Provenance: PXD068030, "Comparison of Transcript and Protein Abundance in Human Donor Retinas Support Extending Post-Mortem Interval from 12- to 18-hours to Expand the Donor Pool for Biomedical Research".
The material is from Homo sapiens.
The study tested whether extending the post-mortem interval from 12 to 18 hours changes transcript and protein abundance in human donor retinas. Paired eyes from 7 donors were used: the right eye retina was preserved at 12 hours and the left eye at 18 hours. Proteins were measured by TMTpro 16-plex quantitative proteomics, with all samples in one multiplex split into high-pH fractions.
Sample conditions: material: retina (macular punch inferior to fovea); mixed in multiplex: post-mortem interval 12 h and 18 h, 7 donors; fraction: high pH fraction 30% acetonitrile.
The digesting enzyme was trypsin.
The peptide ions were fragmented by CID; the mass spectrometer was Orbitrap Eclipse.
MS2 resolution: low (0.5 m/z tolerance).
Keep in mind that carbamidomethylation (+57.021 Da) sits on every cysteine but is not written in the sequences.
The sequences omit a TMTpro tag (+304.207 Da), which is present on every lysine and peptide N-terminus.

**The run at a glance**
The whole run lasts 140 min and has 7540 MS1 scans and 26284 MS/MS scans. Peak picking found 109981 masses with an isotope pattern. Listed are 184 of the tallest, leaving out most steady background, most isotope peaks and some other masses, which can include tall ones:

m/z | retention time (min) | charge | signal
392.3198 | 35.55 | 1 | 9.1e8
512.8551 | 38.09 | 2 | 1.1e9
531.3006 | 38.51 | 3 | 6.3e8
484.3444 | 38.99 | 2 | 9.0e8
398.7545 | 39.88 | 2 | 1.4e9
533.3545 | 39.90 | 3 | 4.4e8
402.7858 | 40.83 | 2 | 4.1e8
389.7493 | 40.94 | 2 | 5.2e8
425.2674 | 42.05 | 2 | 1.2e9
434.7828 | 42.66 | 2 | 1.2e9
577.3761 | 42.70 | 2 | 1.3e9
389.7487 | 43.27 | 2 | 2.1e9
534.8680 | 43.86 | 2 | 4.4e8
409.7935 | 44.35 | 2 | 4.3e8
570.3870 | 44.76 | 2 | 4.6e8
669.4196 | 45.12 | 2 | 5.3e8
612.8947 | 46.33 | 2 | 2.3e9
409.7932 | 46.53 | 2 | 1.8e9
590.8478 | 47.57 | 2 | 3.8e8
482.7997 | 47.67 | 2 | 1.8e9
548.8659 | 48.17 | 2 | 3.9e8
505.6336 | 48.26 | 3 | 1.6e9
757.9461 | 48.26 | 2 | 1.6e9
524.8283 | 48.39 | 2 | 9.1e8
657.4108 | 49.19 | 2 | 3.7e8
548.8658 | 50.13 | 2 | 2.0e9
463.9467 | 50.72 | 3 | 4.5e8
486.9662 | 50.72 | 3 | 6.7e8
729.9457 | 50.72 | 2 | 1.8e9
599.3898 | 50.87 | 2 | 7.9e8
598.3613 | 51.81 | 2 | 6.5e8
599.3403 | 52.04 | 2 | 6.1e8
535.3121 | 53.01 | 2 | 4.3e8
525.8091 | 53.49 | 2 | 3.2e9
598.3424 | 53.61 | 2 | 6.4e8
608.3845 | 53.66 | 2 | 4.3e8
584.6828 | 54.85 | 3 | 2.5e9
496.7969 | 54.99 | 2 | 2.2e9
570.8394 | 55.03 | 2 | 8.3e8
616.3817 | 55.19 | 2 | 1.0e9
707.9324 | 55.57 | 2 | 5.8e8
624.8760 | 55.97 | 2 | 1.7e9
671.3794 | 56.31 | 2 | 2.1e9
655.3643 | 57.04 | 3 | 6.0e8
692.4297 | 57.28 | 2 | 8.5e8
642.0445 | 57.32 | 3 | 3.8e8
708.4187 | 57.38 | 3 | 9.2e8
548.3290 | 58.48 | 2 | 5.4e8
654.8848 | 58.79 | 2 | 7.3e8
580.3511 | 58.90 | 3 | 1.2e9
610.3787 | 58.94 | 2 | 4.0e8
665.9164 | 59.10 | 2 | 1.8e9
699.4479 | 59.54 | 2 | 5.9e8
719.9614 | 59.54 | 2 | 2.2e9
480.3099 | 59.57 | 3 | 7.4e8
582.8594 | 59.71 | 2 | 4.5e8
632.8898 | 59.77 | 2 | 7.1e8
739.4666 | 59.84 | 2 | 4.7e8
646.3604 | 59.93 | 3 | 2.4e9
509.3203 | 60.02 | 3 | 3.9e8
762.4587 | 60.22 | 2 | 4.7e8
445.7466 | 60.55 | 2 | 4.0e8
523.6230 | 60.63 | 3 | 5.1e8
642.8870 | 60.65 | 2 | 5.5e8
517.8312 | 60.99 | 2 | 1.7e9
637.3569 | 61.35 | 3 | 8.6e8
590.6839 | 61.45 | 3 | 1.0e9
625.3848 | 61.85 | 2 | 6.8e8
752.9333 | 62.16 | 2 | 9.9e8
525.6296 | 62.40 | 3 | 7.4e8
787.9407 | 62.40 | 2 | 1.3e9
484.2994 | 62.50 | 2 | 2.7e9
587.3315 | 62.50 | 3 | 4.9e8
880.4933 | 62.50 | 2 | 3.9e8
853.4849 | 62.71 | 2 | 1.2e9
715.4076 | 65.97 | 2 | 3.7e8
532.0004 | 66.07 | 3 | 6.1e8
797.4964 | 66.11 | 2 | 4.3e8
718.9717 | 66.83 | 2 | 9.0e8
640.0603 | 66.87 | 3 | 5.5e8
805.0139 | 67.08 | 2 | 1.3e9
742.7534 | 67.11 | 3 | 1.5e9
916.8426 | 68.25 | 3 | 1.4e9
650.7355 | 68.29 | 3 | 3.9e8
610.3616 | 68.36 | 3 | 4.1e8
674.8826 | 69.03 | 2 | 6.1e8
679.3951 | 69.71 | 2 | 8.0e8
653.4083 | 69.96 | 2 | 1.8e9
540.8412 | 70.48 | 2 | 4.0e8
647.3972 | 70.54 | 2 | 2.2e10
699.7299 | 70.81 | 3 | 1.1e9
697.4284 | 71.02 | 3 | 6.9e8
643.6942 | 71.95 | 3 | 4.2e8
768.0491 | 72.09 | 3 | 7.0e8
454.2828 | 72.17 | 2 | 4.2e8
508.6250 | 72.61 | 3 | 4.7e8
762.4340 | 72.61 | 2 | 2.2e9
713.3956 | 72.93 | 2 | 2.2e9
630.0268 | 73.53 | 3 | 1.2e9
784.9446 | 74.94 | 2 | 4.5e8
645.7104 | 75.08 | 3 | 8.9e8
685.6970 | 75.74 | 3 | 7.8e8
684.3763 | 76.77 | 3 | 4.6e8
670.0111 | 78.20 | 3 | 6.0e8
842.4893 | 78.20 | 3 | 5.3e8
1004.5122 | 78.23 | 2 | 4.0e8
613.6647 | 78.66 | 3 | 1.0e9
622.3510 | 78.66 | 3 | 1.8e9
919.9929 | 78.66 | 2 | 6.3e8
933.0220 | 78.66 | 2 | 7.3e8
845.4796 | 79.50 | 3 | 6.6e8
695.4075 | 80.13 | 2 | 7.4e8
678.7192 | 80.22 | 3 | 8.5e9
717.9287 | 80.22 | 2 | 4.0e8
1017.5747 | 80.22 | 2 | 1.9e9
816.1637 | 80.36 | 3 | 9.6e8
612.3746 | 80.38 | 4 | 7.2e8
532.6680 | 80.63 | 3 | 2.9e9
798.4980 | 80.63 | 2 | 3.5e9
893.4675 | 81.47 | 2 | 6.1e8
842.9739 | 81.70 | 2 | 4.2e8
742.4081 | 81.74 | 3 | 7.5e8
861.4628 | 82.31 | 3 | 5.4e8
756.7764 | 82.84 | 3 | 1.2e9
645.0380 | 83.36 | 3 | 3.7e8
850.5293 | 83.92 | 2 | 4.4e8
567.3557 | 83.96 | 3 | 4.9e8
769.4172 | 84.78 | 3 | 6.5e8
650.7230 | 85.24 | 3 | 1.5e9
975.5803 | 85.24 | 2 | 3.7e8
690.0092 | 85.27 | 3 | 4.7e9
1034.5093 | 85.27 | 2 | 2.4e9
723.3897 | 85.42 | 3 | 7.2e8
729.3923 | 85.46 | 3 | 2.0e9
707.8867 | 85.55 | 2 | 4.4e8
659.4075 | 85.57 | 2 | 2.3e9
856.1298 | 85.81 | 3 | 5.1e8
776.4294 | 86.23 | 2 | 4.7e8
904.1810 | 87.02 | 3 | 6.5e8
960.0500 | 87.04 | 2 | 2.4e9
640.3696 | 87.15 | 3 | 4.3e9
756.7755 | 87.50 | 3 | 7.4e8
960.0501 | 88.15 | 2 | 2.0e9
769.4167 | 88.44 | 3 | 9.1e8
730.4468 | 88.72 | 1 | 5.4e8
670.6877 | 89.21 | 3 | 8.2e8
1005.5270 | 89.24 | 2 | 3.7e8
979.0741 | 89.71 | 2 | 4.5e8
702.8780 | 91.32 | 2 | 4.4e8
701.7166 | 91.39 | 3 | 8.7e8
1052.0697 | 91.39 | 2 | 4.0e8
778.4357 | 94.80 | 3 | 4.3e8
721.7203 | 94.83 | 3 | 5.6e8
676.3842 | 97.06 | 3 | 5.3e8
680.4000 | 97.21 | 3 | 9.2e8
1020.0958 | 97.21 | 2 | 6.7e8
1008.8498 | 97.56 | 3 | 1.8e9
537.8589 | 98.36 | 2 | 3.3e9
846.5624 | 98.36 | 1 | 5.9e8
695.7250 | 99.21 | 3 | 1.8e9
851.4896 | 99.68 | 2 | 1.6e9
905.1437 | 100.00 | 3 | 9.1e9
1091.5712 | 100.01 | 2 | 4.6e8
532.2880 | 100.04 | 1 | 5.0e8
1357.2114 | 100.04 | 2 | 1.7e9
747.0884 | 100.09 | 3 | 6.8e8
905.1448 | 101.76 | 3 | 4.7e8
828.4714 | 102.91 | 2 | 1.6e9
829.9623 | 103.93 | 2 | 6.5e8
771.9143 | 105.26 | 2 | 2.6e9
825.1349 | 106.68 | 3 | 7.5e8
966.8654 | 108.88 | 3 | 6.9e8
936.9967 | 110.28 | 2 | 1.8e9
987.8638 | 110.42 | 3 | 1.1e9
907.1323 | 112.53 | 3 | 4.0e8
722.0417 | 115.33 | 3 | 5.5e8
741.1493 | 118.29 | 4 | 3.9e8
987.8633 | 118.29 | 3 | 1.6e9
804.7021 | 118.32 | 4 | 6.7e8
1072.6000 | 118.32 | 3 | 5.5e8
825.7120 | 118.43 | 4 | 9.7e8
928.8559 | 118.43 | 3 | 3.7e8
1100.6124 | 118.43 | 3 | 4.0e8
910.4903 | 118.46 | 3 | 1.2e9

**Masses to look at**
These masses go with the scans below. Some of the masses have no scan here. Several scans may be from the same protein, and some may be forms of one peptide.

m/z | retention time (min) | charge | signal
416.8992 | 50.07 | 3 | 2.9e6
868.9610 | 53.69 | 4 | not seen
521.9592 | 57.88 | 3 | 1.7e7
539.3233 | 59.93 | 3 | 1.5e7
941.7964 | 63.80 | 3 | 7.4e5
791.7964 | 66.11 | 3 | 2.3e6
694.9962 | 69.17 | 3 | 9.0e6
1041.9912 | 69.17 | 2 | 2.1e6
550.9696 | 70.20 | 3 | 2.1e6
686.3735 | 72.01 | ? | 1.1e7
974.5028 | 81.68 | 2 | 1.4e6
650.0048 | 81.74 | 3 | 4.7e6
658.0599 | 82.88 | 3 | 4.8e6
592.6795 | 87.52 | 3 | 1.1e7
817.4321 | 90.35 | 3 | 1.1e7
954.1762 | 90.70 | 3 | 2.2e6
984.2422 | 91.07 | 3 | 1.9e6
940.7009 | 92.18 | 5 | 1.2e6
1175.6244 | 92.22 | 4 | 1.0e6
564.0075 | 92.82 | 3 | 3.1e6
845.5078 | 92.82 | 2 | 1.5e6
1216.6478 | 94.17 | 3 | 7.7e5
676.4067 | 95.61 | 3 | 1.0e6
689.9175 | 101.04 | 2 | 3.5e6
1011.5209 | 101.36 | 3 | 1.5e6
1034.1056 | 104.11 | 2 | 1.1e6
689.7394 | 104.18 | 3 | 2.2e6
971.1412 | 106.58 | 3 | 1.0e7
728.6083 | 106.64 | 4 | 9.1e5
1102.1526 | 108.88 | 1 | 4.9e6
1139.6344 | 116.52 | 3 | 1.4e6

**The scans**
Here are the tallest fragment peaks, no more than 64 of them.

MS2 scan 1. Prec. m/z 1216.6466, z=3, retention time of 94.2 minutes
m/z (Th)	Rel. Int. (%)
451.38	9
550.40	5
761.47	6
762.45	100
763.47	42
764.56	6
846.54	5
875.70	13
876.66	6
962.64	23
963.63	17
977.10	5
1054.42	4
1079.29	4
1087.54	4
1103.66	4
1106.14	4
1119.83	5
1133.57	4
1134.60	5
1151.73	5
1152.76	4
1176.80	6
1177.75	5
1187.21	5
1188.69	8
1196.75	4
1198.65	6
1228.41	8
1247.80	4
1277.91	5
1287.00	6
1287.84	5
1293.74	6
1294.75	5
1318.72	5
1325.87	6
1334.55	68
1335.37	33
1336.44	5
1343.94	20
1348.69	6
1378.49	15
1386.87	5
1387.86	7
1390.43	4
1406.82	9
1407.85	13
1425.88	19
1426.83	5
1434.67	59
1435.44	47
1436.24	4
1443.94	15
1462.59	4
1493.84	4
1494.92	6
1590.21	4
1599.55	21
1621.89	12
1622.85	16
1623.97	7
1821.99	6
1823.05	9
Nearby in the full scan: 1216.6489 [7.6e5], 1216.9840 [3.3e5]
Peak identities: 451.38: y1 +K, 550.40: y2 +V, 762.45: y4 +PD, 875.70: y5 +I, 962.64: y6 +S, 1176.80: y8 +TL, 1247.80: y9 +A, 1293.74: b10, 1406.82: b11 +L, 1493.84: b12 +S, 1621.89: b14 +GA, 1821.99: b16 +SL, 1386.87: b26++, 1334.55: b25-H2O++, 1434.67: b27-H2O++, 763.47: y4 iso1, 876.66: y5 iso1, 963.63: y6 iso1, 1294.75: b10 iso1
ID: MPDASLTSSVLSGASLTDSTSSATLSIPDVK isolated at M+1
Posterior probability: 90%
Other possibilities: n/a
Protein: Protein piccolo (PCLO, Q9Y6V0)

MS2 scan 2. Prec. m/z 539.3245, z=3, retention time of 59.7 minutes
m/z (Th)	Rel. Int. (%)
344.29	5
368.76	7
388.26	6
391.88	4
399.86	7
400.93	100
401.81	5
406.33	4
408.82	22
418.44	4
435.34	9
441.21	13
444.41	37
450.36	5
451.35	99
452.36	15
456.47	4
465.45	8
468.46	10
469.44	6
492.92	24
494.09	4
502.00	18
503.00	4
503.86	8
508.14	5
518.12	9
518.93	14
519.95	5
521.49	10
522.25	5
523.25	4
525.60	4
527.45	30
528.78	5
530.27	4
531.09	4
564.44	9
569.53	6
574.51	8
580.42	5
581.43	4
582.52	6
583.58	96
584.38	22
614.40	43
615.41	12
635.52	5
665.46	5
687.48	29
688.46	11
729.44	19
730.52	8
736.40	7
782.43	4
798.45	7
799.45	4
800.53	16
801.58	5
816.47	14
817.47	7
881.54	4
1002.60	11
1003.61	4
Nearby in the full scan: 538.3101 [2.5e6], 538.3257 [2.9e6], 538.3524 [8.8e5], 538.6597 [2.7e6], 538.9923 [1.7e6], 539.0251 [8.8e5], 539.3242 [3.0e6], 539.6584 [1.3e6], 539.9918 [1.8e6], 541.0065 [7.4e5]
Peak identities: 451.35: y1 +K, 614.40: y2 +Y, 729.44: y3 +D, 816.47: y4 +S, 408.82: y4++, 465.45: y5++ +I, 406.33: b1 +T, 687.48: b4 +PAL, 344.29: b4++, 800.53: b5 +I, 400.93: b5++, 444.41: b6++ +S, 1002.60: b7 +D, 502.00: b7++, 583.58: b8++ +Y, 435.34: b6-H2O++, 492.92: b7-H2O++, 452.36: y1 iso1, 615.41: y2 iso1, 688.46: b4 iso1, 730.52: y3 iso1, 801.58: b5 iso1, 817.47: y4 iso1, 1003.61: b7 iso1
ID: TPALISDYK
Posterior probability: 99%
Other possibilities: n/a
Protein: DNA topoisomerase 2-beta (TOP2B, Q02880)

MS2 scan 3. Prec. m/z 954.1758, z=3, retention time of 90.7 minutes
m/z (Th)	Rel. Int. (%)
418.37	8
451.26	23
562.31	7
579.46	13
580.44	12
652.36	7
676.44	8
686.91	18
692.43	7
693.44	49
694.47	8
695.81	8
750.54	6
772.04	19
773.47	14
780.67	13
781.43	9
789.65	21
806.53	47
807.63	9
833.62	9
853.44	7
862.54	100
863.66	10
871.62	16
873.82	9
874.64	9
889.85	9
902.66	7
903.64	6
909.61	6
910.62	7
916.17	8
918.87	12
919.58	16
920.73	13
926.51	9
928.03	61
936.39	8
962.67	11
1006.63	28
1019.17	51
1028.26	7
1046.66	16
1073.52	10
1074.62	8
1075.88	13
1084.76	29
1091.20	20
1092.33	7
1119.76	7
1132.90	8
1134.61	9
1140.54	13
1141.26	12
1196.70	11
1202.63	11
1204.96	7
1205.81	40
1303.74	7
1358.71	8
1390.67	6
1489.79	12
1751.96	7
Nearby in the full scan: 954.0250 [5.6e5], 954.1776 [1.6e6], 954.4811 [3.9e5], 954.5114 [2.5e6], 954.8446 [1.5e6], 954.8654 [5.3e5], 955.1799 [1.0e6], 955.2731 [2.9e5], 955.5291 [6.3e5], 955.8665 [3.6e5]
Peak identities: 451.26: y1 +K, 579.46: y2 +Q, 693.44: y3 +N, 806.53: y4 +L, 919.58: y5 +I, 1006.63: y6 +S, 1119.76: y7 +I, 1140.54: y17++, 418.37: b1 +L, 926.51: b5, 1073.52: b6 +F, 1202.63: b7 +E, 1303.74: b8 +T, 652.36: b8++, 1390.67: b9 +S, 695.81: b9++, 871.62: b12++ +STY, 928.03: b13++ +I, 1028.26: b15++ +SI, 1084.76: b16++ +L, 1205.81: b18++ +NQ, 562.31: y2-NH3, 676.44: y3-NH3, 902.66: y5-NH3, 686.91: b9-H2O++, 862.54: b12-H2O++, 918.87: b13-H2O++, 962.67: b14-H2O++, 1019.17: b15-H2O++, 1196.70: b18-H2O++, 1075.88: y16++ or b16-H2O++, 694.47: y3 iso1, 807.63: y4 iso1, 1074.62: b6 iso1
ID: LYESEFETSSTYISILNQK
Posterior probability: 99%
Other possibilities: n/a
Protein: DmX-like protein 2 (DMXL2, Q8TDJ6)

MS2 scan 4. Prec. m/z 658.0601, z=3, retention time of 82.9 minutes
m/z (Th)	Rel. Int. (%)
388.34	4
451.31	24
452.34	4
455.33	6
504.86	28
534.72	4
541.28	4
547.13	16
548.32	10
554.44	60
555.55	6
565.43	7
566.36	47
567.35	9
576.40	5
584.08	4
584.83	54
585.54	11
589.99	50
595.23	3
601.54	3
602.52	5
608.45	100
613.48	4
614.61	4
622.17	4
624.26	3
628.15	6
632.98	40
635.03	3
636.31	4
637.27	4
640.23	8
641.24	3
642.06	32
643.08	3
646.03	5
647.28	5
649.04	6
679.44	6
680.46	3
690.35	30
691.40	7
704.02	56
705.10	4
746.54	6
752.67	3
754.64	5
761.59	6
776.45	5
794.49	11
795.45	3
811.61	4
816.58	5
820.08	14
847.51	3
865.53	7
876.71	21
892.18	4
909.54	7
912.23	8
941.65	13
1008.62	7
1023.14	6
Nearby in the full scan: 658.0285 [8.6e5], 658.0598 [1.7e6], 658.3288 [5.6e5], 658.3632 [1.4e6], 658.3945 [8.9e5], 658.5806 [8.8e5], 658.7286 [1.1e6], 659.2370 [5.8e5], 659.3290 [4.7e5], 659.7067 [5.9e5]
Peak identities: 451.31: y1 +K, 566.36: y2 +D, 679.44: y3 +L, 794.49: y4 +D, 865.53: y5 +A, 746.54: b4, 909.54: b5 +Y, 1008.62: b6 +V, 504.86: b6++, 554.44: b7++ +V, 589.99: b8++ +A, 704.02: b10++ +DL, 776.45: y4-H2O, 847.51: y5-H2O, 452.34: y1 iso1, 567.35: y2 iso1, 680.46: y3 iso1, 795.45: y4 iso1
ID: TQLVYVVADLDK
Posterior probability: 90%
Other possibilities: n/a
Protein: Conserved oligomeric Golgi complex subunit 2 (COG2, Q14746)

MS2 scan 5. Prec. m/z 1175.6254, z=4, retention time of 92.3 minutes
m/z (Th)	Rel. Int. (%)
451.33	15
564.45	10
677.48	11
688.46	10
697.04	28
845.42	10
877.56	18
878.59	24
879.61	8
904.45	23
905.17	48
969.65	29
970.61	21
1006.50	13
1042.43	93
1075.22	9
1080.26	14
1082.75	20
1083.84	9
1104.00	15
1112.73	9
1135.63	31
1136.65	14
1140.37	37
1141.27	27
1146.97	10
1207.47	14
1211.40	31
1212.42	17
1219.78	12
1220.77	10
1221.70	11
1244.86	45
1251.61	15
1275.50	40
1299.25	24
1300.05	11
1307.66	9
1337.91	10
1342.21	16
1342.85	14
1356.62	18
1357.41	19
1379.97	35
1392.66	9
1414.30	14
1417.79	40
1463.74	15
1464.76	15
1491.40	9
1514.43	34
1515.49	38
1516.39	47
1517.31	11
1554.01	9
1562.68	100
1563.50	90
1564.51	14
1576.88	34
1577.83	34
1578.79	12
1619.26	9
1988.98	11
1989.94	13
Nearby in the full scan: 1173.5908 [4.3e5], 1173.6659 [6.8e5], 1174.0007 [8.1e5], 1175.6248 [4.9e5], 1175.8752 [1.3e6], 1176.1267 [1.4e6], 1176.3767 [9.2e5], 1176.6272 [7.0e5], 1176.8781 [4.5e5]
Peak identities: 451.33: y1 +K, 564.45: y2 +L, 677.48: y3 +L, 969.65: y5 +YE, 1082.75: y6 +L, 1219.78: y7 +H, 1140.37: y17++, 1356.62: y18++ +K, 1562.68: y22++, 1619.26: y23++ +L, 1275.50: y28+++, 877.56: b5, 1006.50: b6 +E, 1135.63: b7 +E, 1392.66: b9 +QE, 697.04: b9++, 1463.74: b10 +A, 1576.88: b11 +L, 1988.98: b15, 1211.40: b16++ +K, 970.61: y5 iso1, 1083.84: y6 iso1, 1136.65: b7 iso1, 1220.77: y7 iso1, 1464.76: b10 iso1, 1577.83: b11 iso1, 1989.94: b15 iso1
ID: TLENDEEQEALPSLDKPGWYSQGNAVHLYELLK
Posterior probability: 90%
Other possibilities: n/a
Protein: 5'-nucleotidase domain-containing protein 1 (NT5DC1, Q5TFE4)

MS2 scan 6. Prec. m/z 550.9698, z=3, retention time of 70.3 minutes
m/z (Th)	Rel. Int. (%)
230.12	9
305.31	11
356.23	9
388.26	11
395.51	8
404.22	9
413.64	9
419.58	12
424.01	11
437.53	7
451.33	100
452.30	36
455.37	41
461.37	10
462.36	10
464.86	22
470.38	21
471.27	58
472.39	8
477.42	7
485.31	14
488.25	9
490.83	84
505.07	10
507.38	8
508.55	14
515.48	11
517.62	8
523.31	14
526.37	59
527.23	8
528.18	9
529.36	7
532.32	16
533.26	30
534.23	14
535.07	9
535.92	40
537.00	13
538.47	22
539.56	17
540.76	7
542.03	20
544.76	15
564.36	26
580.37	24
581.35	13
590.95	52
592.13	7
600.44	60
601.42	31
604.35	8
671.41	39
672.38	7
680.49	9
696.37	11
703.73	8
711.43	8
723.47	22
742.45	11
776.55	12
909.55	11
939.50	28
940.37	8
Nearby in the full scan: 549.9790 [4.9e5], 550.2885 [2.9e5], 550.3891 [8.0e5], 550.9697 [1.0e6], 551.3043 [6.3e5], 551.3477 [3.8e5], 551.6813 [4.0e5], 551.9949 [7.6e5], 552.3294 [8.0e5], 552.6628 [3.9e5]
Peak identities: 471.27: y5, 600.44: y6 +E, 671.41: y7 +A, 742.45: y8 +A, 464.86: y9++ +W, 723.47: b4, 909.55: b5 +W, 490.83: b6++ +A, 526.37: b7++ +A, 590.95: b8++ +E, 703.73: b11++ +PGA, 356.23: y4-H2O, 472.39: y5 iso1, 601.42: y6 iso1, 672.38: y7 iso1
ID: GFTLWAAEPGAAR
Posterior probability: 90%
Other possibilities: n/a
Protein: Alpha-1-syntrophin (SNTA1, Q13424)

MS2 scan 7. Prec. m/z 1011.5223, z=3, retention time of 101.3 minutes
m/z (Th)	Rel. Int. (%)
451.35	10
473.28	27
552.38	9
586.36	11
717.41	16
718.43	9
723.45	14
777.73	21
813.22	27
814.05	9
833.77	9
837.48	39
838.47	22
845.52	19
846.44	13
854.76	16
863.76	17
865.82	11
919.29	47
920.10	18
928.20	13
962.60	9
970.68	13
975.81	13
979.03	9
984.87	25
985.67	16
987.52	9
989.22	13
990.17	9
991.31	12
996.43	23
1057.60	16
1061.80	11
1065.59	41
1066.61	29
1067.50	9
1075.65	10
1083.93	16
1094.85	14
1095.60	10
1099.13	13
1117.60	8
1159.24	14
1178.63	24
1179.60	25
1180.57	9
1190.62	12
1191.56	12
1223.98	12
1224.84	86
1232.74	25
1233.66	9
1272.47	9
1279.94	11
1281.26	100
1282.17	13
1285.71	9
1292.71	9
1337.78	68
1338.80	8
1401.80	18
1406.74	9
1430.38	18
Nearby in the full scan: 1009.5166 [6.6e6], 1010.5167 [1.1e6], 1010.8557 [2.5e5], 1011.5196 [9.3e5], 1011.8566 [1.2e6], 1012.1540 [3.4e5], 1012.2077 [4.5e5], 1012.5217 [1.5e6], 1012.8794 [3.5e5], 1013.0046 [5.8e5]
Peak identities: 473.28: y4, 586.36: y5 +I, 717.41: y6 +M, 845.52: y7 +Q, 1065.59: y9 +GY, 1178.63: y10 +L, 723.45: b4, 837.48: b5 +N, 1190.62: b8 +PQQ, 1406.74: b10 +SE, 928.20: b14++, 919.29: b14-H2O++, 718.43: y6 iso1, 838.47: b5 iso1, 1066.61: y9 iso1
ID: AFSLNPQQSEFATELGYQMILQGR
Posterior probability: 90%
Other possibilities: n/a
Protein: Tetratricopeptide repeat protein 21B (TTC21B, Q7Z4L5)

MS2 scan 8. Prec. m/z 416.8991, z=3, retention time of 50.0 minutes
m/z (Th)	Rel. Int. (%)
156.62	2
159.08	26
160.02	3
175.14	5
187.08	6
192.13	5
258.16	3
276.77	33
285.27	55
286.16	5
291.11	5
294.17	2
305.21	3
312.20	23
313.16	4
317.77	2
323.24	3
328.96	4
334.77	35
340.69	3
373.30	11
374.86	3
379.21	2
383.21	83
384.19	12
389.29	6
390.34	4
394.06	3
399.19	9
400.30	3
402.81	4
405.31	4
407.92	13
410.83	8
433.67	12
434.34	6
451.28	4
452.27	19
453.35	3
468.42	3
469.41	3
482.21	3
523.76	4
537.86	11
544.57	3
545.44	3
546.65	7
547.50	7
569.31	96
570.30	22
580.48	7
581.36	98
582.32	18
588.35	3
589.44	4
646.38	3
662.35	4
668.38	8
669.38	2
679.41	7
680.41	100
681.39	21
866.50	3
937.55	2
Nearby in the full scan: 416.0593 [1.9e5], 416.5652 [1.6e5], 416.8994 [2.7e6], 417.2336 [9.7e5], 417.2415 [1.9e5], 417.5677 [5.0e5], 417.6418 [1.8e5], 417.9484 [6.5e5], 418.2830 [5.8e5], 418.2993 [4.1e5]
Peak identities: 175.14: y1 +R, 312.20: y2 +H, 156.62: y2++, 383.21: y3 +A, 192.13: y3++, 569.31: y4 +W, 285.27: y4++, 668.38: y5 +V, 334.77: y5++, 399.19: y6++ +E, 452.27: b1 +F, 581.36: b2 +E, 680.41: b3 +V, 866.50: b4 +W, 433.67: b4++, 937.55: b5 +A, 537.86: b6++ +H, 294.17: y2-H2O, 159.08: Imm-W, 384.19: y3 iso1, 453.35: b1 iso1, 570.30: y4 iso1, 582.32: b2 iso1, 669.38: y5 iso1, 681.39: b3 iso1
ID: FEVWAHR
Posterior probability: 99%
Other possibilities: n/a
Protein: Alpha-mannosidase 2C1 (MAN2C1, Q9NTJ4)

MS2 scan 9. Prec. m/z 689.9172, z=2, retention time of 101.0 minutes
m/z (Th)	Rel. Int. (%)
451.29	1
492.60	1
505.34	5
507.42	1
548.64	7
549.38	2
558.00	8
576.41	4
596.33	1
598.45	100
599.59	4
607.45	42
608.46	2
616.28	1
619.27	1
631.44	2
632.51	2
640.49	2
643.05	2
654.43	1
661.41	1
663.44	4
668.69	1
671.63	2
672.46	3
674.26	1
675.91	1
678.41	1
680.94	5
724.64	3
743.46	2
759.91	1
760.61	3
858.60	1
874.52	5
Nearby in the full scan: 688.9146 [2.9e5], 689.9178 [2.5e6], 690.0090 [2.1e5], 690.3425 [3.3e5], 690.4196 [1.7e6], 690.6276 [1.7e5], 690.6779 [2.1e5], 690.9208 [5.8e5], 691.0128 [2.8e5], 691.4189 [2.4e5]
Peak identities: no ion series assigned
ID: none found

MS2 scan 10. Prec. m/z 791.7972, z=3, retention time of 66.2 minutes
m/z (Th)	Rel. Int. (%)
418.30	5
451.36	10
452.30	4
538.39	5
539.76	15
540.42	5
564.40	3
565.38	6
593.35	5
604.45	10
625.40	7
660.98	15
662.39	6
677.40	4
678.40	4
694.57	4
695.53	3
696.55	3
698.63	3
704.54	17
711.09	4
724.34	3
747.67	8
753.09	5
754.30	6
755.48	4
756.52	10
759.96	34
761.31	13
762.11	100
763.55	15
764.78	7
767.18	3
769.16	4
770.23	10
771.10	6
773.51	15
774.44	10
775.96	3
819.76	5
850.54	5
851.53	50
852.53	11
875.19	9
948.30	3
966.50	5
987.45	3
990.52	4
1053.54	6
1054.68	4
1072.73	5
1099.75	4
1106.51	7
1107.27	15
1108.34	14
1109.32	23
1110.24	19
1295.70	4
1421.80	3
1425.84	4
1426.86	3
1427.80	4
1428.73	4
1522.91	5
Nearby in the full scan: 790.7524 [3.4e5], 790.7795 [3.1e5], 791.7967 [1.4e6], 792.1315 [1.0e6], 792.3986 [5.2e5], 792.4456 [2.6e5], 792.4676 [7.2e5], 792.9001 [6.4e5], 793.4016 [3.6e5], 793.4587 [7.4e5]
Peak identities: 451.36: y1 +K, 538.39: y2 +S, 625.40: y3 +S, 851.53: y5 +PE, 966.50: y6 +D, 1053.54: y7 +S, 1295.70: y9 +EL, 850.54: b2 +KL, 539.76: b4++ +LD, 604.45: b5++ +E, 660.98: b6++ +L, 704.54: b7++ +S, 1522.91: b8 +D, 762.11: b8++, 875.19: b10++ +PE, 452.30: y1 iso1, 852.53: y5 iso1, 1054.68: y7 iso1
ID: KLLDELSDPESSK
Posterior probability: 99%
Other possibilities: n/a
Protein: DmX-like protein 2 (DMXL2, Q8TDJ6)

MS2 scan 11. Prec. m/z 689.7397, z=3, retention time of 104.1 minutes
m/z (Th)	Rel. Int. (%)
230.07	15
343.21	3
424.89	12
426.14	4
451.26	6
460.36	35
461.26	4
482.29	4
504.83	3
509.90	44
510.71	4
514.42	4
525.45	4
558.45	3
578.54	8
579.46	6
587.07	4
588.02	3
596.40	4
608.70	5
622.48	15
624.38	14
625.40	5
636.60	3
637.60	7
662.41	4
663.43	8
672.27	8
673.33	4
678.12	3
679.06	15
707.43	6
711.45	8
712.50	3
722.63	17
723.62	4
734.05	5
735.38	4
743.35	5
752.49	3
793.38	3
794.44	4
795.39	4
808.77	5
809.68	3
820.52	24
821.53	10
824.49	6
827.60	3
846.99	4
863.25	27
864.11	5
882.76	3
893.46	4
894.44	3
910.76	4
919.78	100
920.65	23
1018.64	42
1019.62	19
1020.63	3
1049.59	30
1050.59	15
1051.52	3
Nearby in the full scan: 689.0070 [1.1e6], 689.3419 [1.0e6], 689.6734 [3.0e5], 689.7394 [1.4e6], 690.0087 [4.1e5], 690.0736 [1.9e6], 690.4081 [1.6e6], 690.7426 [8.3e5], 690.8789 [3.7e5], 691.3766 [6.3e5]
Peak identities: 230.07: y2 +PN, 343.21: y3 +I, 624.38: y6 +PLA, 711.45: y7 +S, 824.49: y8 +L, 1049.59: y11 +PGA, 735.38: b4, 424.89: b5++ +L, 460.36: b6++ +A, 1018.64: b7 +V, 509.90: b7++, 679.06: b11++, 722.63: b12++ +S, 827.60: b14++ +PL, 863.25: b15++ +A, 919.78: b16++ +I, 820.52: a5, 622.48: b10++ or b3, 625.40: y6 iso1, 712.50: y7 iso1, 1019.62: b7 iso1, 1050.59: y11 iso1
ID: ETSLLAVPGALSPLAIPN
Posterior probability: 99%
Other possibilities: n/a
Protein: Polypyrimidine tract-binding protein 2 (PTBP2, Q9UKA9)

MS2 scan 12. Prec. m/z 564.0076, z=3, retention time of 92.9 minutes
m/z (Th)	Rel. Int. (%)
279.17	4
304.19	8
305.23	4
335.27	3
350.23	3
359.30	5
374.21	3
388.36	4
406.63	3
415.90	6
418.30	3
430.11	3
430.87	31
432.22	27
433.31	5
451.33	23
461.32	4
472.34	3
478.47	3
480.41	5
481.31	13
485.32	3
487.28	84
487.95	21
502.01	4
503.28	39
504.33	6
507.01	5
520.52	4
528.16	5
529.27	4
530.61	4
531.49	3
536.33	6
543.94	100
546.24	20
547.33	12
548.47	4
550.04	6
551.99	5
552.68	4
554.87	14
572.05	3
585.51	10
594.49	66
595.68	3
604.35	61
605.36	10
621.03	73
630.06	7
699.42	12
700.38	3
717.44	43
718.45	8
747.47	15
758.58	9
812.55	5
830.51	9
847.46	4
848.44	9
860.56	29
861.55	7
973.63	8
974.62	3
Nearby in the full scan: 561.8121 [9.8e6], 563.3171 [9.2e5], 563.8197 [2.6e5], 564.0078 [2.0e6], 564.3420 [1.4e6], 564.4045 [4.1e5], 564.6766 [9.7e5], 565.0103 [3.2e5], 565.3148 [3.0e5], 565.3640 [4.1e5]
Peak identities: 304.19: y2 +ER, 432.22: y3 +Q, 503.28: y4 +A, 604.35: y5 +T, 717.44: y6 +L, 359.30: y6++, 830.51: y7 +I, 415.90: y7++, 472.34: y8++ +L, 418.30: b1 +I, 747.47: b4 +ISE, 860.56: b5 +L, 430.87: b5++, 973.63: b6 +I, 487.28: b6++, 543.94: b7++ +L, 594.49: b8++ +T, 630.06: b9++ +A, 758.58: b11++ +QE, 485.32: y4-H2O, 699.42: y6-H2O, 585.51: b8-H2O++, 621.03: b9-H2O++, 433.31: y3 iso1, 504.33: y4 iso1, 605.36: y5 iso1, 718.45: y6 iso1, 861.55: b5 iso1, 974.62: b6 iso1
ID: IISELILTAQER
Posterior probability: 99%
Other possibilities: n/a
Protein: Far upstream element-binding protein 3 (FUBP3, Q96I24)

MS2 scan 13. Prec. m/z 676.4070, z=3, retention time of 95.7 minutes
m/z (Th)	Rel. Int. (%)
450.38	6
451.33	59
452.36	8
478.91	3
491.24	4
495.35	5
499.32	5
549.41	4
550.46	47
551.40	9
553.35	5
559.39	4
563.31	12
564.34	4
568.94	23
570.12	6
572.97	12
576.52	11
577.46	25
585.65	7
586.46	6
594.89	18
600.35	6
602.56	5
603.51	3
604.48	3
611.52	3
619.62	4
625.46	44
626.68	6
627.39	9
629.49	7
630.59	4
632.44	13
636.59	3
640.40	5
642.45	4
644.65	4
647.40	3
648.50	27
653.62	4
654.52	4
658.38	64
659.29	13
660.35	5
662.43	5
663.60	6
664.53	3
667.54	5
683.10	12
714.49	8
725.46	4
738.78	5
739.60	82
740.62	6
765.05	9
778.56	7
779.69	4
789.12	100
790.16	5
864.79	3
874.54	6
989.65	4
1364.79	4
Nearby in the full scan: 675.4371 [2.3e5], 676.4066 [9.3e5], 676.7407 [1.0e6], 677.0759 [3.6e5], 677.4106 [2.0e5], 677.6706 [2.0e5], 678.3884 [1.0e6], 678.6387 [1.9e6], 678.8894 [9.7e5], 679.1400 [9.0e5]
Peak identities: 451.33: y1 +K, 550.46: y2 +V, 663.60: y3 +I, 778.56: y4 +D, 577.46: y7++ +DFI, 874.54: b5, 989.65: b6 +D, 495.35: b6++, 625.46: b8++ +FI, 1364.79: b9 +D, 683.10: b9++, 739.60: b10++ +I, 789.12: b11++ +V, 642.45: b3-H2O, 632.44: a3, 452.36: y1 iso1, 551.40: y2 iso1, 664.53: y3 iso1, 779.69: y4 iso1
ID: NQLTIDFIDIVK
Posterior probability: 99%
Other possibilities: n/a
Protein: Membrane-associated phosphatidylinositol transfer protein 2 (PITPNM2, Q9BZ72)

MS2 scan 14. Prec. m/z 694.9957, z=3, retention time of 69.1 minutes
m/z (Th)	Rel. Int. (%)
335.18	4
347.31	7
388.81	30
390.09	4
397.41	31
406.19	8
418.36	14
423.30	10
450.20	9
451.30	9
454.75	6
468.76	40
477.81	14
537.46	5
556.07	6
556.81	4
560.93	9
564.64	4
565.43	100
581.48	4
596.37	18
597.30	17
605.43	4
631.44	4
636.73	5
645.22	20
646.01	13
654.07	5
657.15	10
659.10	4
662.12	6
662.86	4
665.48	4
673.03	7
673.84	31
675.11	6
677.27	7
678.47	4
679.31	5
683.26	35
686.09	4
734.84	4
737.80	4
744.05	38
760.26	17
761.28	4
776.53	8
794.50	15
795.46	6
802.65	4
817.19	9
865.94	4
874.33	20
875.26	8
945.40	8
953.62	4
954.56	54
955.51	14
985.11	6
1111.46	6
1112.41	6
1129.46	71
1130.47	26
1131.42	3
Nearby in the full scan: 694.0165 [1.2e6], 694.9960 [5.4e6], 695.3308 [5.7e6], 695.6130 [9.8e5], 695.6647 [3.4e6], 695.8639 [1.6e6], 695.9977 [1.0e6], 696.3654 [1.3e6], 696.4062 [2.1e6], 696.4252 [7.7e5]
Peak identities: 335.18: y2 +CR, 450.20: y3 +D, 597.30: y4 +F, 760.26: y5 +Y, 874.33: y6 +N, 945.40: y7 +A, 1129.46: y9 +PS, 645.22: y10++ +C, 418.36: b1 +I, 794.50: b4 +FQT, 954.56: b5 +C, 477.81: b5++, 605.43: b8++ +PSA, 744.05: b10++ +NY, 1111.46: y9-H2O, 776.53: b4-H2O, 560.93: b7-H2O++, 596.37: b8-H2O++, 734.84: b10-H2O++, 865.94: b12-H2O++, 537.46: a2, 665.48: a3, 565.43: b2 or y9++, 761.28: y5 iso1, 795.46: b4 iso1, 875.26: y6 iso1, 955.51: b5 iso1, 1130.47: y9 iso1
ID: IFQTCPSANYFDCR
Posterior probability: 99%
Other possibilities: n/a
Protein: Proteasome subunit alpha type-1 (PSMA1, P25786)

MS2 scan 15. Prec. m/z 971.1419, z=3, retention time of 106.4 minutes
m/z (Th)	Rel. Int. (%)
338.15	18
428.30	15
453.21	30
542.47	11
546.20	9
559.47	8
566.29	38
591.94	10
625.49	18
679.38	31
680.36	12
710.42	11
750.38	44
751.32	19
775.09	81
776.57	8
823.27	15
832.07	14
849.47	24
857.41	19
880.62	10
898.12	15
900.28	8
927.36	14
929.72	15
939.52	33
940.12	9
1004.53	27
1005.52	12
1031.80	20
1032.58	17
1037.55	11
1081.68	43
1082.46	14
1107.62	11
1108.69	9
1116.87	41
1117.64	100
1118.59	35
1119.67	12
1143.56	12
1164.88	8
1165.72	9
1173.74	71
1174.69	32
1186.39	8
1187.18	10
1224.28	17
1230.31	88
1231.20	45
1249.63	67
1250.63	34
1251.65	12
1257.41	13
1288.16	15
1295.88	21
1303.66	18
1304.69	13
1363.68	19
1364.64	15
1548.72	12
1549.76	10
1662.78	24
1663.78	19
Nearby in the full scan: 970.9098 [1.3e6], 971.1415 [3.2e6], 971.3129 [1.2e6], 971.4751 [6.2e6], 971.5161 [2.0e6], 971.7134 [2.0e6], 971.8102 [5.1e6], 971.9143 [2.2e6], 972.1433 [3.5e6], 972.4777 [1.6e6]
Peak identities: 338.15: y2 +YR, 453.21: y3 +D, 566.29: y4 +L, 679.38: y5 +L, 750.38: y6 +A, 849.47: y7 +V, 1037.55: y9 +GM, 1249.63: y11 +PD, 625.49: y11++, 1363.68: y12 +N, 898.12: y16++, 1165.72: y20++, 710.42: b3 +NYQ, 857.41: b4 +F, 1004.53: b5 +F, 1117.64: b6 +I, 559.47: b6++, 1303.66: b8 +GE, 1548.72: b10 +NM, 775.09: b10++, 1662.78: b11 +N, 832.07: b11++, 880.62: b12++ +P, 1081.68: b16++, 1116.87: b17++ +A, 1173.74: b18++ +L, 1230.31: b19++ +L, 680.36: y5 iso1, 751.32: y6 iso1, 1005.52: b5 iso1, 1118.59: b6 iso1, 1250.63: y11 iso1, 1304.69: b8 iso1, 1364.64: y12 iso1, 1549.76: b10 iso1, 1663.78: b11 iso1
ID: NYQFFIGENMNPDGMVALLDYR
Posterior probability: 99%
Other possibilities: n/a
Protein: Translationally-controlled tumor protein (TPT1, P13693)

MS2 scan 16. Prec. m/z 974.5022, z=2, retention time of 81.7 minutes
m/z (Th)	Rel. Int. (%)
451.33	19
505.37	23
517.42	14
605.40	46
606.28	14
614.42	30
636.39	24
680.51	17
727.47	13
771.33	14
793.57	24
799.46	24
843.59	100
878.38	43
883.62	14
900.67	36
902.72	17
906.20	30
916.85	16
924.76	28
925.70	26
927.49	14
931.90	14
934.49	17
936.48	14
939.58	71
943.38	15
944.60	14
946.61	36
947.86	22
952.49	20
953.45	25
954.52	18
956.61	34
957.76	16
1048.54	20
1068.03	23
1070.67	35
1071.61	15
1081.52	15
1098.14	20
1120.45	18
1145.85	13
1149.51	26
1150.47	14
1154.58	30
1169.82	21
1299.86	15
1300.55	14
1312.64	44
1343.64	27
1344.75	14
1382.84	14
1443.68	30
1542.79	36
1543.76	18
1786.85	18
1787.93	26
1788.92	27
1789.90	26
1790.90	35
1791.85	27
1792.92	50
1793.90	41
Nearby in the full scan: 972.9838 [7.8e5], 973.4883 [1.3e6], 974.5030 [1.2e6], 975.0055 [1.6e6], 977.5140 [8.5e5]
Peak identities: 605.40: y4, 878.38: y7 +GSE, 1048.54: y9 +AV, 1149.51: y10 +T, 1312.64: y11 +Y, 1443.68: y12 +M, 1542.79: y13 +V, 505.37: b2 +TV, 636.39: b3 +M, 799.46: b4 +Y, 900.67: b5 +T, 1070.67: b7 +AV, 1343.64: b10 +GSE, 843.59: b12++ +WR, 953.45: b6-H2O, 771.33: a4, 606.28: y4 iso1, 954.52: b6-H2O iso1, 1071.61: b7 iso1, 1150.47: y10 iso1, 1344.75: b10 iso1, 1543.76: y13 iso1
ID: TVMYTAVGSEWRPF
Posterior probability: 99%
Other possibilities: n/a
Protein: Mitochondrial chaperone BCS1 (BCS1L, Q9Y276)

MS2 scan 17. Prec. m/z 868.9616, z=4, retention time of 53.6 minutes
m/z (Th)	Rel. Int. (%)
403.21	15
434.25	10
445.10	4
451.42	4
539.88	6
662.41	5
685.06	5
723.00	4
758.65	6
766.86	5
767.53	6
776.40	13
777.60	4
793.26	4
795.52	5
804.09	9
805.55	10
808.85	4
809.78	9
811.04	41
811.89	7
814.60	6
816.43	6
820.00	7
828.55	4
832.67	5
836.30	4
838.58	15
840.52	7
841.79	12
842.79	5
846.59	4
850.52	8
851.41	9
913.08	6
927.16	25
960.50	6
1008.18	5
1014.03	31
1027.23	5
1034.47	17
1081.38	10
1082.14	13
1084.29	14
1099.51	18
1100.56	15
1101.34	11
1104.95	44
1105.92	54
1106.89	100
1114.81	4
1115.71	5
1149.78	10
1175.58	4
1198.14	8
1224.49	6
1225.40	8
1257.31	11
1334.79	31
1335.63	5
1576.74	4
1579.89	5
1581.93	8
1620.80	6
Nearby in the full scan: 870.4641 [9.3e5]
Peak identities: 805.55: y4, 403.21: y4++, 539.88: y7++ +SAD, 1620.80: y12, 811.04: y12++, 1027.23: y13++ +K, 1084.29: y14++ +N, 1149.78: y15++ +M, 766.86: y15+++, 809.78: y16+++ +Q, 1257.31: y17++ +S, 838.58: y17+++, 1014.03: y22+++, 434.25: b1 +E, 662.41: b3 +PM, 776.40: b4 +N, 960.50: b6 +LA, 1175.58: b8 +SQ, 927.16: b11++ +MNK, 1198.14: b16++, 1334.79: b19++ +SAD, 1034.47: b20+++ +K, 777.60: b4 iso1
ID: EPMNLASQMNKPGMQESADKPTR
Posterior probability: 99%
Other possibilities: n/a
Protein: Protein SCAI (SCAI, Q8N9R8)

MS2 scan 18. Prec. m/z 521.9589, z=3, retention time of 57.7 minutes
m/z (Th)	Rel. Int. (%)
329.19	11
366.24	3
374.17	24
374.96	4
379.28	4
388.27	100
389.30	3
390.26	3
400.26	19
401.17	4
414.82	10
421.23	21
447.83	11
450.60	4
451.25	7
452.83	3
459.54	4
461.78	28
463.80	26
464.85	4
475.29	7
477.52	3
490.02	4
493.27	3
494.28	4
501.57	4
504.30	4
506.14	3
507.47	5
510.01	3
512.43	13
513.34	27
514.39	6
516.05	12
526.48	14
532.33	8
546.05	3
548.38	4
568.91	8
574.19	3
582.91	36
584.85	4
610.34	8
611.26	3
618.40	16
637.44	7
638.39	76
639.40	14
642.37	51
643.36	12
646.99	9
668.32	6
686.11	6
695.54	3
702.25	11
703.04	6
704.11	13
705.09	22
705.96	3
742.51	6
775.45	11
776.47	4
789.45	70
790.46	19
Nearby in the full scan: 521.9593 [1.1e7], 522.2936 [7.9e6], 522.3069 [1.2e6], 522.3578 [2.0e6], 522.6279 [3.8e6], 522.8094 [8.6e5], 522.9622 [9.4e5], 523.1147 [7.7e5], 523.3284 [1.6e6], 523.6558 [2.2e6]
Peak identities: 329.19: y3 +GPR, 400.26: y4 +A, 513.34: y5 +L, 642.37: y6 +E, 789.45: y7 +F, 463.80: y8++ +H, 475.29: b2 +LG, 638.39: b3 +Y, 775.45: b4 +H, 388.27: b4++, 461.78: b5++ +F, 526.48: b6++ +E, 582.91: b7++ +L, 618.40: b8++ +A, 646.99: b9++ +G, 516.05: precursor-H2O+++, 401.17: y4 iso1, 514.39: y5 iso1, 639.40: b3 iso1, 643.36: y6 iso1, 776.47: b4 iso1, 790.46: y7 iso1
ID: LGYHFELAGPR
Posterior probability: 99%
Other possibilities: n/a
Protein: Leiomodin-1 (LMOD1, P29536)

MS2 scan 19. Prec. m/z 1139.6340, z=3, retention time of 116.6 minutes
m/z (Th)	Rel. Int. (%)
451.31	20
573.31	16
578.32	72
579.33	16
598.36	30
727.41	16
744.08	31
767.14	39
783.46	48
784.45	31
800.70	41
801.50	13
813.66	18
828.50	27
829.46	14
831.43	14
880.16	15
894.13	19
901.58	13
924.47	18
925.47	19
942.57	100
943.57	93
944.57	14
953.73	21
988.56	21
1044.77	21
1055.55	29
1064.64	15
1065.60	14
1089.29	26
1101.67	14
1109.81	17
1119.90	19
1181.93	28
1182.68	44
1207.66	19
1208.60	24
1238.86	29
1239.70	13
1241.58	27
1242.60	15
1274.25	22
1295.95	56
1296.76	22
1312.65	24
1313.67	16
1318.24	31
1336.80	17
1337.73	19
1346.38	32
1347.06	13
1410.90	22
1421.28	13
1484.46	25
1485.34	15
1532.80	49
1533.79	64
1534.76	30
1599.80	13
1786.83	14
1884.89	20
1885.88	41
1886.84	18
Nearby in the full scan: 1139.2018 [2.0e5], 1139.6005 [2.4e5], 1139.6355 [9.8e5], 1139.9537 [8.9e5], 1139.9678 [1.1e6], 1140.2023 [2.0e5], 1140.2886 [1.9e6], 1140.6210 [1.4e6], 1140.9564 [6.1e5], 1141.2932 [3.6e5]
Peak identities: 573.31: y5, 783.46: y7 +PL, 1207.66: y11, 1336.80: y12 +E, 1532.80: y14 +PV, 767.14: y14++, 1421.28: y26++, 901.58: b6, 1064.64: b7 +Y, 744.08: b11++, 1599.80: b12 +I, 800.70: b12++, 1884.89: b15 +GEV, 784.45: y7 iso1
ID: LASVLLYSDYGIGEVPVEPLDVPLPSTIR
Posterior probability: 90%
Other possibilities: n/a
Protein: Bifunctional coenzyme A synthase (COASY, Q13057)

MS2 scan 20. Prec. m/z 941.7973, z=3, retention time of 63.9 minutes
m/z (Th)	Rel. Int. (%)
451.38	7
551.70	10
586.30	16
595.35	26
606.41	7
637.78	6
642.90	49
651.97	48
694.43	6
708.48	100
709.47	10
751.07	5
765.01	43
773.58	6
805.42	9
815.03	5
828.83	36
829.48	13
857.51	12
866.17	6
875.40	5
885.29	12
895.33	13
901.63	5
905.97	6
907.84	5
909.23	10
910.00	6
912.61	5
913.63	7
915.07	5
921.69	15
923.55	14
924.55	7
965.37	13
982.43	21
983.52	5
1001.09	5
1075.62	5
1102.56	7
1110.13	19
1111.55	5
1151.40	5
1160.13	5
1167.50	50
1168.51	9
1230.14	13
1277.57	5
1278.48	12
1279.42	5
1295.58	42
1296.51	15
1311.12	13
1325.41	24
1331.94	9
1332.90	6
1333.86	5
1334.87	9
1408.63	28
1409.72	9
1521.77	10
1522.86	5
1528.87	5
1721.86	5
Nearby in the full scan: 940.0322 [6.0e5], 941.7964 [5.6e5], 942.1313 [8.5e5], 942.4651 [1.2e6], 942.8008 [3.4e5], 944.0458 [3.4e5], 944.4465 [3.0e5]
Peak identities: 606.41: y5, 895.33: y7 +CE, 982.43: y8 +S, 1167.50: y10 +GQ, 1295.58: y11 +Q, 1408.63: y12 +I, 1521.77: y13 +L, 1721.86: y15 +SL, 805.42: b4, 1102.56: b6 +CH, 551.70: b6++, 595.35: b7++ +S, 651.97: b8++ +L, 708.48: b9++ +L, 1528.87: b10 +I, 765.01: b10++, 828.83: b11++ +Q, 857.51: b12++ +G, 921.69: b13++ +Q, 1160.13: b17++, 1325.41: b20++ +CGI, 1277.57: y11-H2O, 1278.48: y11-NH3, 1001.09: y17-H2O++, 586.30: b7-H2O++, 642.90: b8-H2O++, 912.61: b13-H2O++, 983.52: y8 iso1, 1168.51: y10 iso1, 1279.42: y11-NH3 iso1, 1296.51: y11 iso1, 1409.72: y12 iso1, 1522.86: y13 iso1
ID: ICNICHSLLIQGQSCETCGIR
Posterior probability: 99%
Other possibilities: n/a
Protein: Non-structural maintenance of chromosomes element 1 homolog (NSMCE1, Q8WV22)

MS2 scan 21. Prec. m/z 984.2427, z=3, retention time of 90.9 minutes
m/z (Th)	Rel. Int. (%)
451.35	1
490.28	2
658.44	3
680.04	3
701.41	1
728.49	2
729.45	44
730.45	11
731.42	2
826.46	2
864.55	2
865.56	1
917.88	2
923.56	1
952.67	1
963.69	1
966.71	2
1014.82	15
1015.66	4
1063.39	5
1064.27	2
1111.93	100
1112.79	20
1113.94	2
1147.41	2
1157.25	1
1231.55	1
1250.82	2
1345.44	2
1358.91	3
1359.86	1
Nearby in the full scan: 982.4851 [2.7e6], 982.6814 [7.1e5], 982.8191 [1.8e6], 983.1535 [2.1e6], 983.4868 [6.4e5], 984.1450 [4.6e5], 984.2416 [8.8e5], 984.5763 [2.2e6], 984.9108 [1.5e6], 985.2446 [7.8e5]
Peak identities: 451.35: y1 +K, 1358.91: y9, 680.04: y9++, 1014.82: y16++, 1063.39: y17++ +P, 1111.93: y18++ +P, 1147.41: y19++ +A, 490.28: b3 +GGA, 658.44: b5 +PA, 729.45: b6 +A, 826.46: b7 +P, 923.56: b8 +P, 730.45: b6 iso1, 1359.86: y9 iso1
ID: GGAPAAPPPPPPPLAPPLIMENLK
Posterior probability: 90%
Other possibilities: n/a
Protein: Leiomodin-1 (LMOD1, P29536)

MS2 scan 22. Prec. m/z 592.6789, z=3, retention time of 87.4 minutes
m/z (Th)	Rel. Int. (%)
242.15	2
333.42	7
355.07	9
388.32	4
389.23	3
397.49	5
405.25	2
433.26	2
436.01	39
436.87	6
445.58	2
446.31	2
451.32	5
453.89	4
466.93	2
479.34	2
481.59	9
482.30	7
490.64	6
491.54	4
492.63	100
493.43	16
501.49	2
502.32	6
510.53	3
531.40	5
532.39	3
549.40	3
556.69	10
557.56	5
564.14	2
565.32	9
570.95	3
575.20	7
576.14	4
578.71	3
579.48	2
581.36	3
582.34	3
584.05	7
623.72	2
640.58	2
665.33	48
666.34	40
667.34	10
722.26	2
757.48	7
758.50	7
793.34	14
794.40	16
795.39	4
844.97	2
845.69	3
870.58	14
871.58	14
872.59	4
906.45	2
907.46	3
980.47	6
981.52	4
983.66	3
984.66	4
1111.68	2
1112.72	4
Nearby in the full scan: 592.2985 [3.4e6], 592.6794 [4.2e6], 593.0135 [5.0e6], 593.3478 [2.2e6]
Peak identities: 405.25: y3 +TER, 665.33: y5 +PY, 793.34: y6 +Q, 906.45: y7 +L, 453.89: y7++, 510.53: y8++ +L, 531.40: b2 +LL, 757.48: b4 +PE, 870.58: b5 +L, 436.01: b5++, 983.66: b6 +L, 492.63: b6++, 1111.68: b7 +Q, 556.69: b7++
ID: LLPELLQPYTER
Posterior probability: 99%
Other possibilities: n/a
Protein: Bifunctional coenzyme A synthase (COASY, Q13057)

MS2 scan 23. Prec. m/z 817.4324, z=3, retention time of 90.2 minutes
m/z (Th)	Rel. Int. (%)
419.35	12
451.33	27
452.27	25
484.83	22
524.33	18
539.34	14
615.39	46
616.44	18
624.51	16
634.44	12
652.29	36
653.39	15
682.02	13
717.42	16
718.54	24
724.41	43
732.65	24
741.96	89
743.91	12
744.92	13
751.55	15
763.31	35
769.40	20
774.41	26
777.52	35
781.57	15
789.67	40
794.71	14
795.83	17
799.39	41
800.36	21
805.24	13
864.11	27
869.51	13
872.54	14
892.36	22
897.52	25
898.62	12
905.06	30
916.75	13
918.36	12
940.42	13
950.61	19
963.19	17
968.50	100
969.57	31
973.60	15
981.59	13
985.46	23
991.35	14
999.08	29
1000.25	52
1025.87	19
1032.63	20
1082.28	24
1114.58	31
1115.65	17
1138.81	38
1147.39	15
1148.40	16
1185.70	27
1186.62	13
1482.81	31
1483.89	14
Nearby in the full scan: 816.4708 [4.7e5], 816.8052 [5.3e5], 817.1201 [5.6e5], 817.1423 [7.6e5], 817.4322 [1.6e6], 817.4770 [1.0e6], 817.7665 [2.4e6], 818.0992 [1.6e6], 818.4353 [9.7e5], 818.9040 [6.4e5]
Peak identities: 524.33: y4, 653.39: y5 +E, 724.41: y6 +A, 985.46: y8 +NF, 1114.58: y9 +E, 1185.70: y10 +A, 1482.81: y13 +PSL, 741.96: y13++, 777.52: y14++ +A, 918.36: y17++ +PGQ, 1000.25: y18++ +Y, 615.39: b2 +FY, 769.40: b4 +PG, 897.52: b5 +Q, 968.50: b6 +A, 864.11: b13++, 1032.63: b16++ +AEH, 1082.28: b17++ +V, 1138.81: b18++ +L, 950.61: b6-H2O, 624.51: b9-H2O++, 781.57: b12-H2O++, 869.51: a5, 616.44: b2 iso1, 898.62: b5 iso1, 969.57: b6 iso1, 1115.65: y9 iso1, 1186.62: y10 iso1, 1483.89: y13 iso1
ID: FYPGQAPSLAENFAEHVLR
Posterior probability: 99%
Other possibilities: n/a
Protein: Mitochondrial chaperone BCS1 (BCS1L, Q9Y276)

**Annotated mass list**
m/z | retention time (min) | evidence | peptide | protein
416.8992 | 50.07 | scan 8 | FEVWAHR | MAN2C1
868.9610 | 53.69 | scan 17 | EPMNLASQMNKPGMQESADKPTR | SCAI
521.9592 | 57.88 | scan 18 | LGYHFELAGPR | LMOD1
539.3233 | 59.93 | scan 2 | TPALISDYK | TOP2B
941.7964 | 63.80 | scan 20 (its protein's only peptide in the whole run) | ICNICHSLLIQGQSCETCGIR | NSMCE1 (rests on one peptide)
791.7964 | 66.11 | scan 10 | KLLDELSDPESSK | DMXL2
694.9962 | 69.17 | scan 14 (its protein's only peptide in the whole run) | IFQTCPSANYFDCR | PSMA1 (rests on one peptide)
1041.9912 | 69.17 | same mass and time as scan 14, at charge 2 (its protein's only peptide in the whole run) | IFQTCPSANYFDCR | PSMA1 (rests on one peptide)
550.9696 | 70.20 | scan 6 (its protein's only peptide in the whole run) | GFTLWAAEPGAAR | SNTA1 (rests on one peptide)
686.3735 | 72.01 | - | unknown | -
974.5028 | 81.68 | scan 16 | TVMYTAVGSEWRPF | BCS1L
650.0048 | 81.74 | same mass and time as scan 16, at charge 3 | TVMYTAVGSEWRPF | BCS1L
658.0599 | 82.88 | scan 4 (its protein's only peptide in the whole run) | TQLVYVVADLDK | COG2 (rests on one peptide)
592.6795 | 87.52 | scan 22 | LLPELLQPYTER | COASY
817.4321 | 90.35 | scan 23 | FYPGQAPSLAENFAEHVLR | BCS1L
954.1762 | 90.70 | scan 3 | LYESEFETSSTYISILNQK | DMXL2
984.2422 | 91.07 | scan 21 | GGAPAAPPPPPPPLAPPLIMENLK | LMOD1
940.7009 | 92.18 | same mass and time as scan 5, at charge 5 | TLENDEEQEALPSLDKPGWYSQGNAVHLYELLK | NT5DC1
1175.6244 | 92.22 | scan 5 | TLENDEEQEALPSLDKPGWYSQGNAVHLYELLK | NT5DC1
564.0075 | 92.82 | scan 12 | IISELILTAQER | FUBP3
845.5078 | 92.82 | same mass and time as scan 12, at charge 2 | IISELILTAQER | FUBP3
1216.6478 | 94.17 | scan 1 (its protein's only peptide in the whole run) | MPDASLTSSVLSGASLTDSTSSATLSIPDVK isolated at M+1 | PCLO (rests on one peptide)
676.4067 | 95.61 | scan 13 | NQLTIDFIDIVK | PITPNM2
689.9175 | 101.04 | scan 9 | unknown | -
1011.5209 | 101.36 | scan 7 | AFSLNPQQSEFATELGYQMILQGR | TTC21B
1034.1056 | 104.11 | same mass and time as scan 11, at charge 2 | ETSLLAVPGALSPLAIPN | PTBP2
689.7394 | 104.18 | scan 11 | ETSLLAVPGALSPLAIPN | PTBP2
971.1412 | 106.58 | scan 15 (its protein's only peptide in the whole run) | NYQFFIGENMNPDGMVALLDYR | TPT1 (rests on one peptide)
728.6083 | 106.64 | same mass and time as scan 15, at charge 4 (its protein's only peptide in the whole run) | NYQFFIGENMNPDGMVALLDYR | TPT1 (rests on one peptide)
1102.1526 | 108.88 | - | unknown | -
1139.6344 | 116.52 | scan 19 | LASVLLYSDYGIGEVPVEPLDVPLPSTIR | COASY

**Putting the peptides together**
- Scans 3 and 10: 2 peptides of DmX-like protein 2 (DMXL2, Q8TDJ6). These scans cover residues 801-813 and 1757-1775 of its 3036 residues.
- Scans 16 and 23: 2 peptides of Mitochondrial chaperone BCS1 (BCS1L, Q9Y276). These scans cover residues 166-179 and 368-386 of its 419 residues.
- Scans 18 and 21: 2 peptides of Leiomodin-1 (LMOD1, P29536). These scans cover residues 450-460 and 528-551 of its 600 residues.
- Scans 19 and 22: 2 peptides of Bifunctional coenzyme A synthase (COASY, Q13057). These scans cover residues 147-175 and 236-247 of its 564 residues.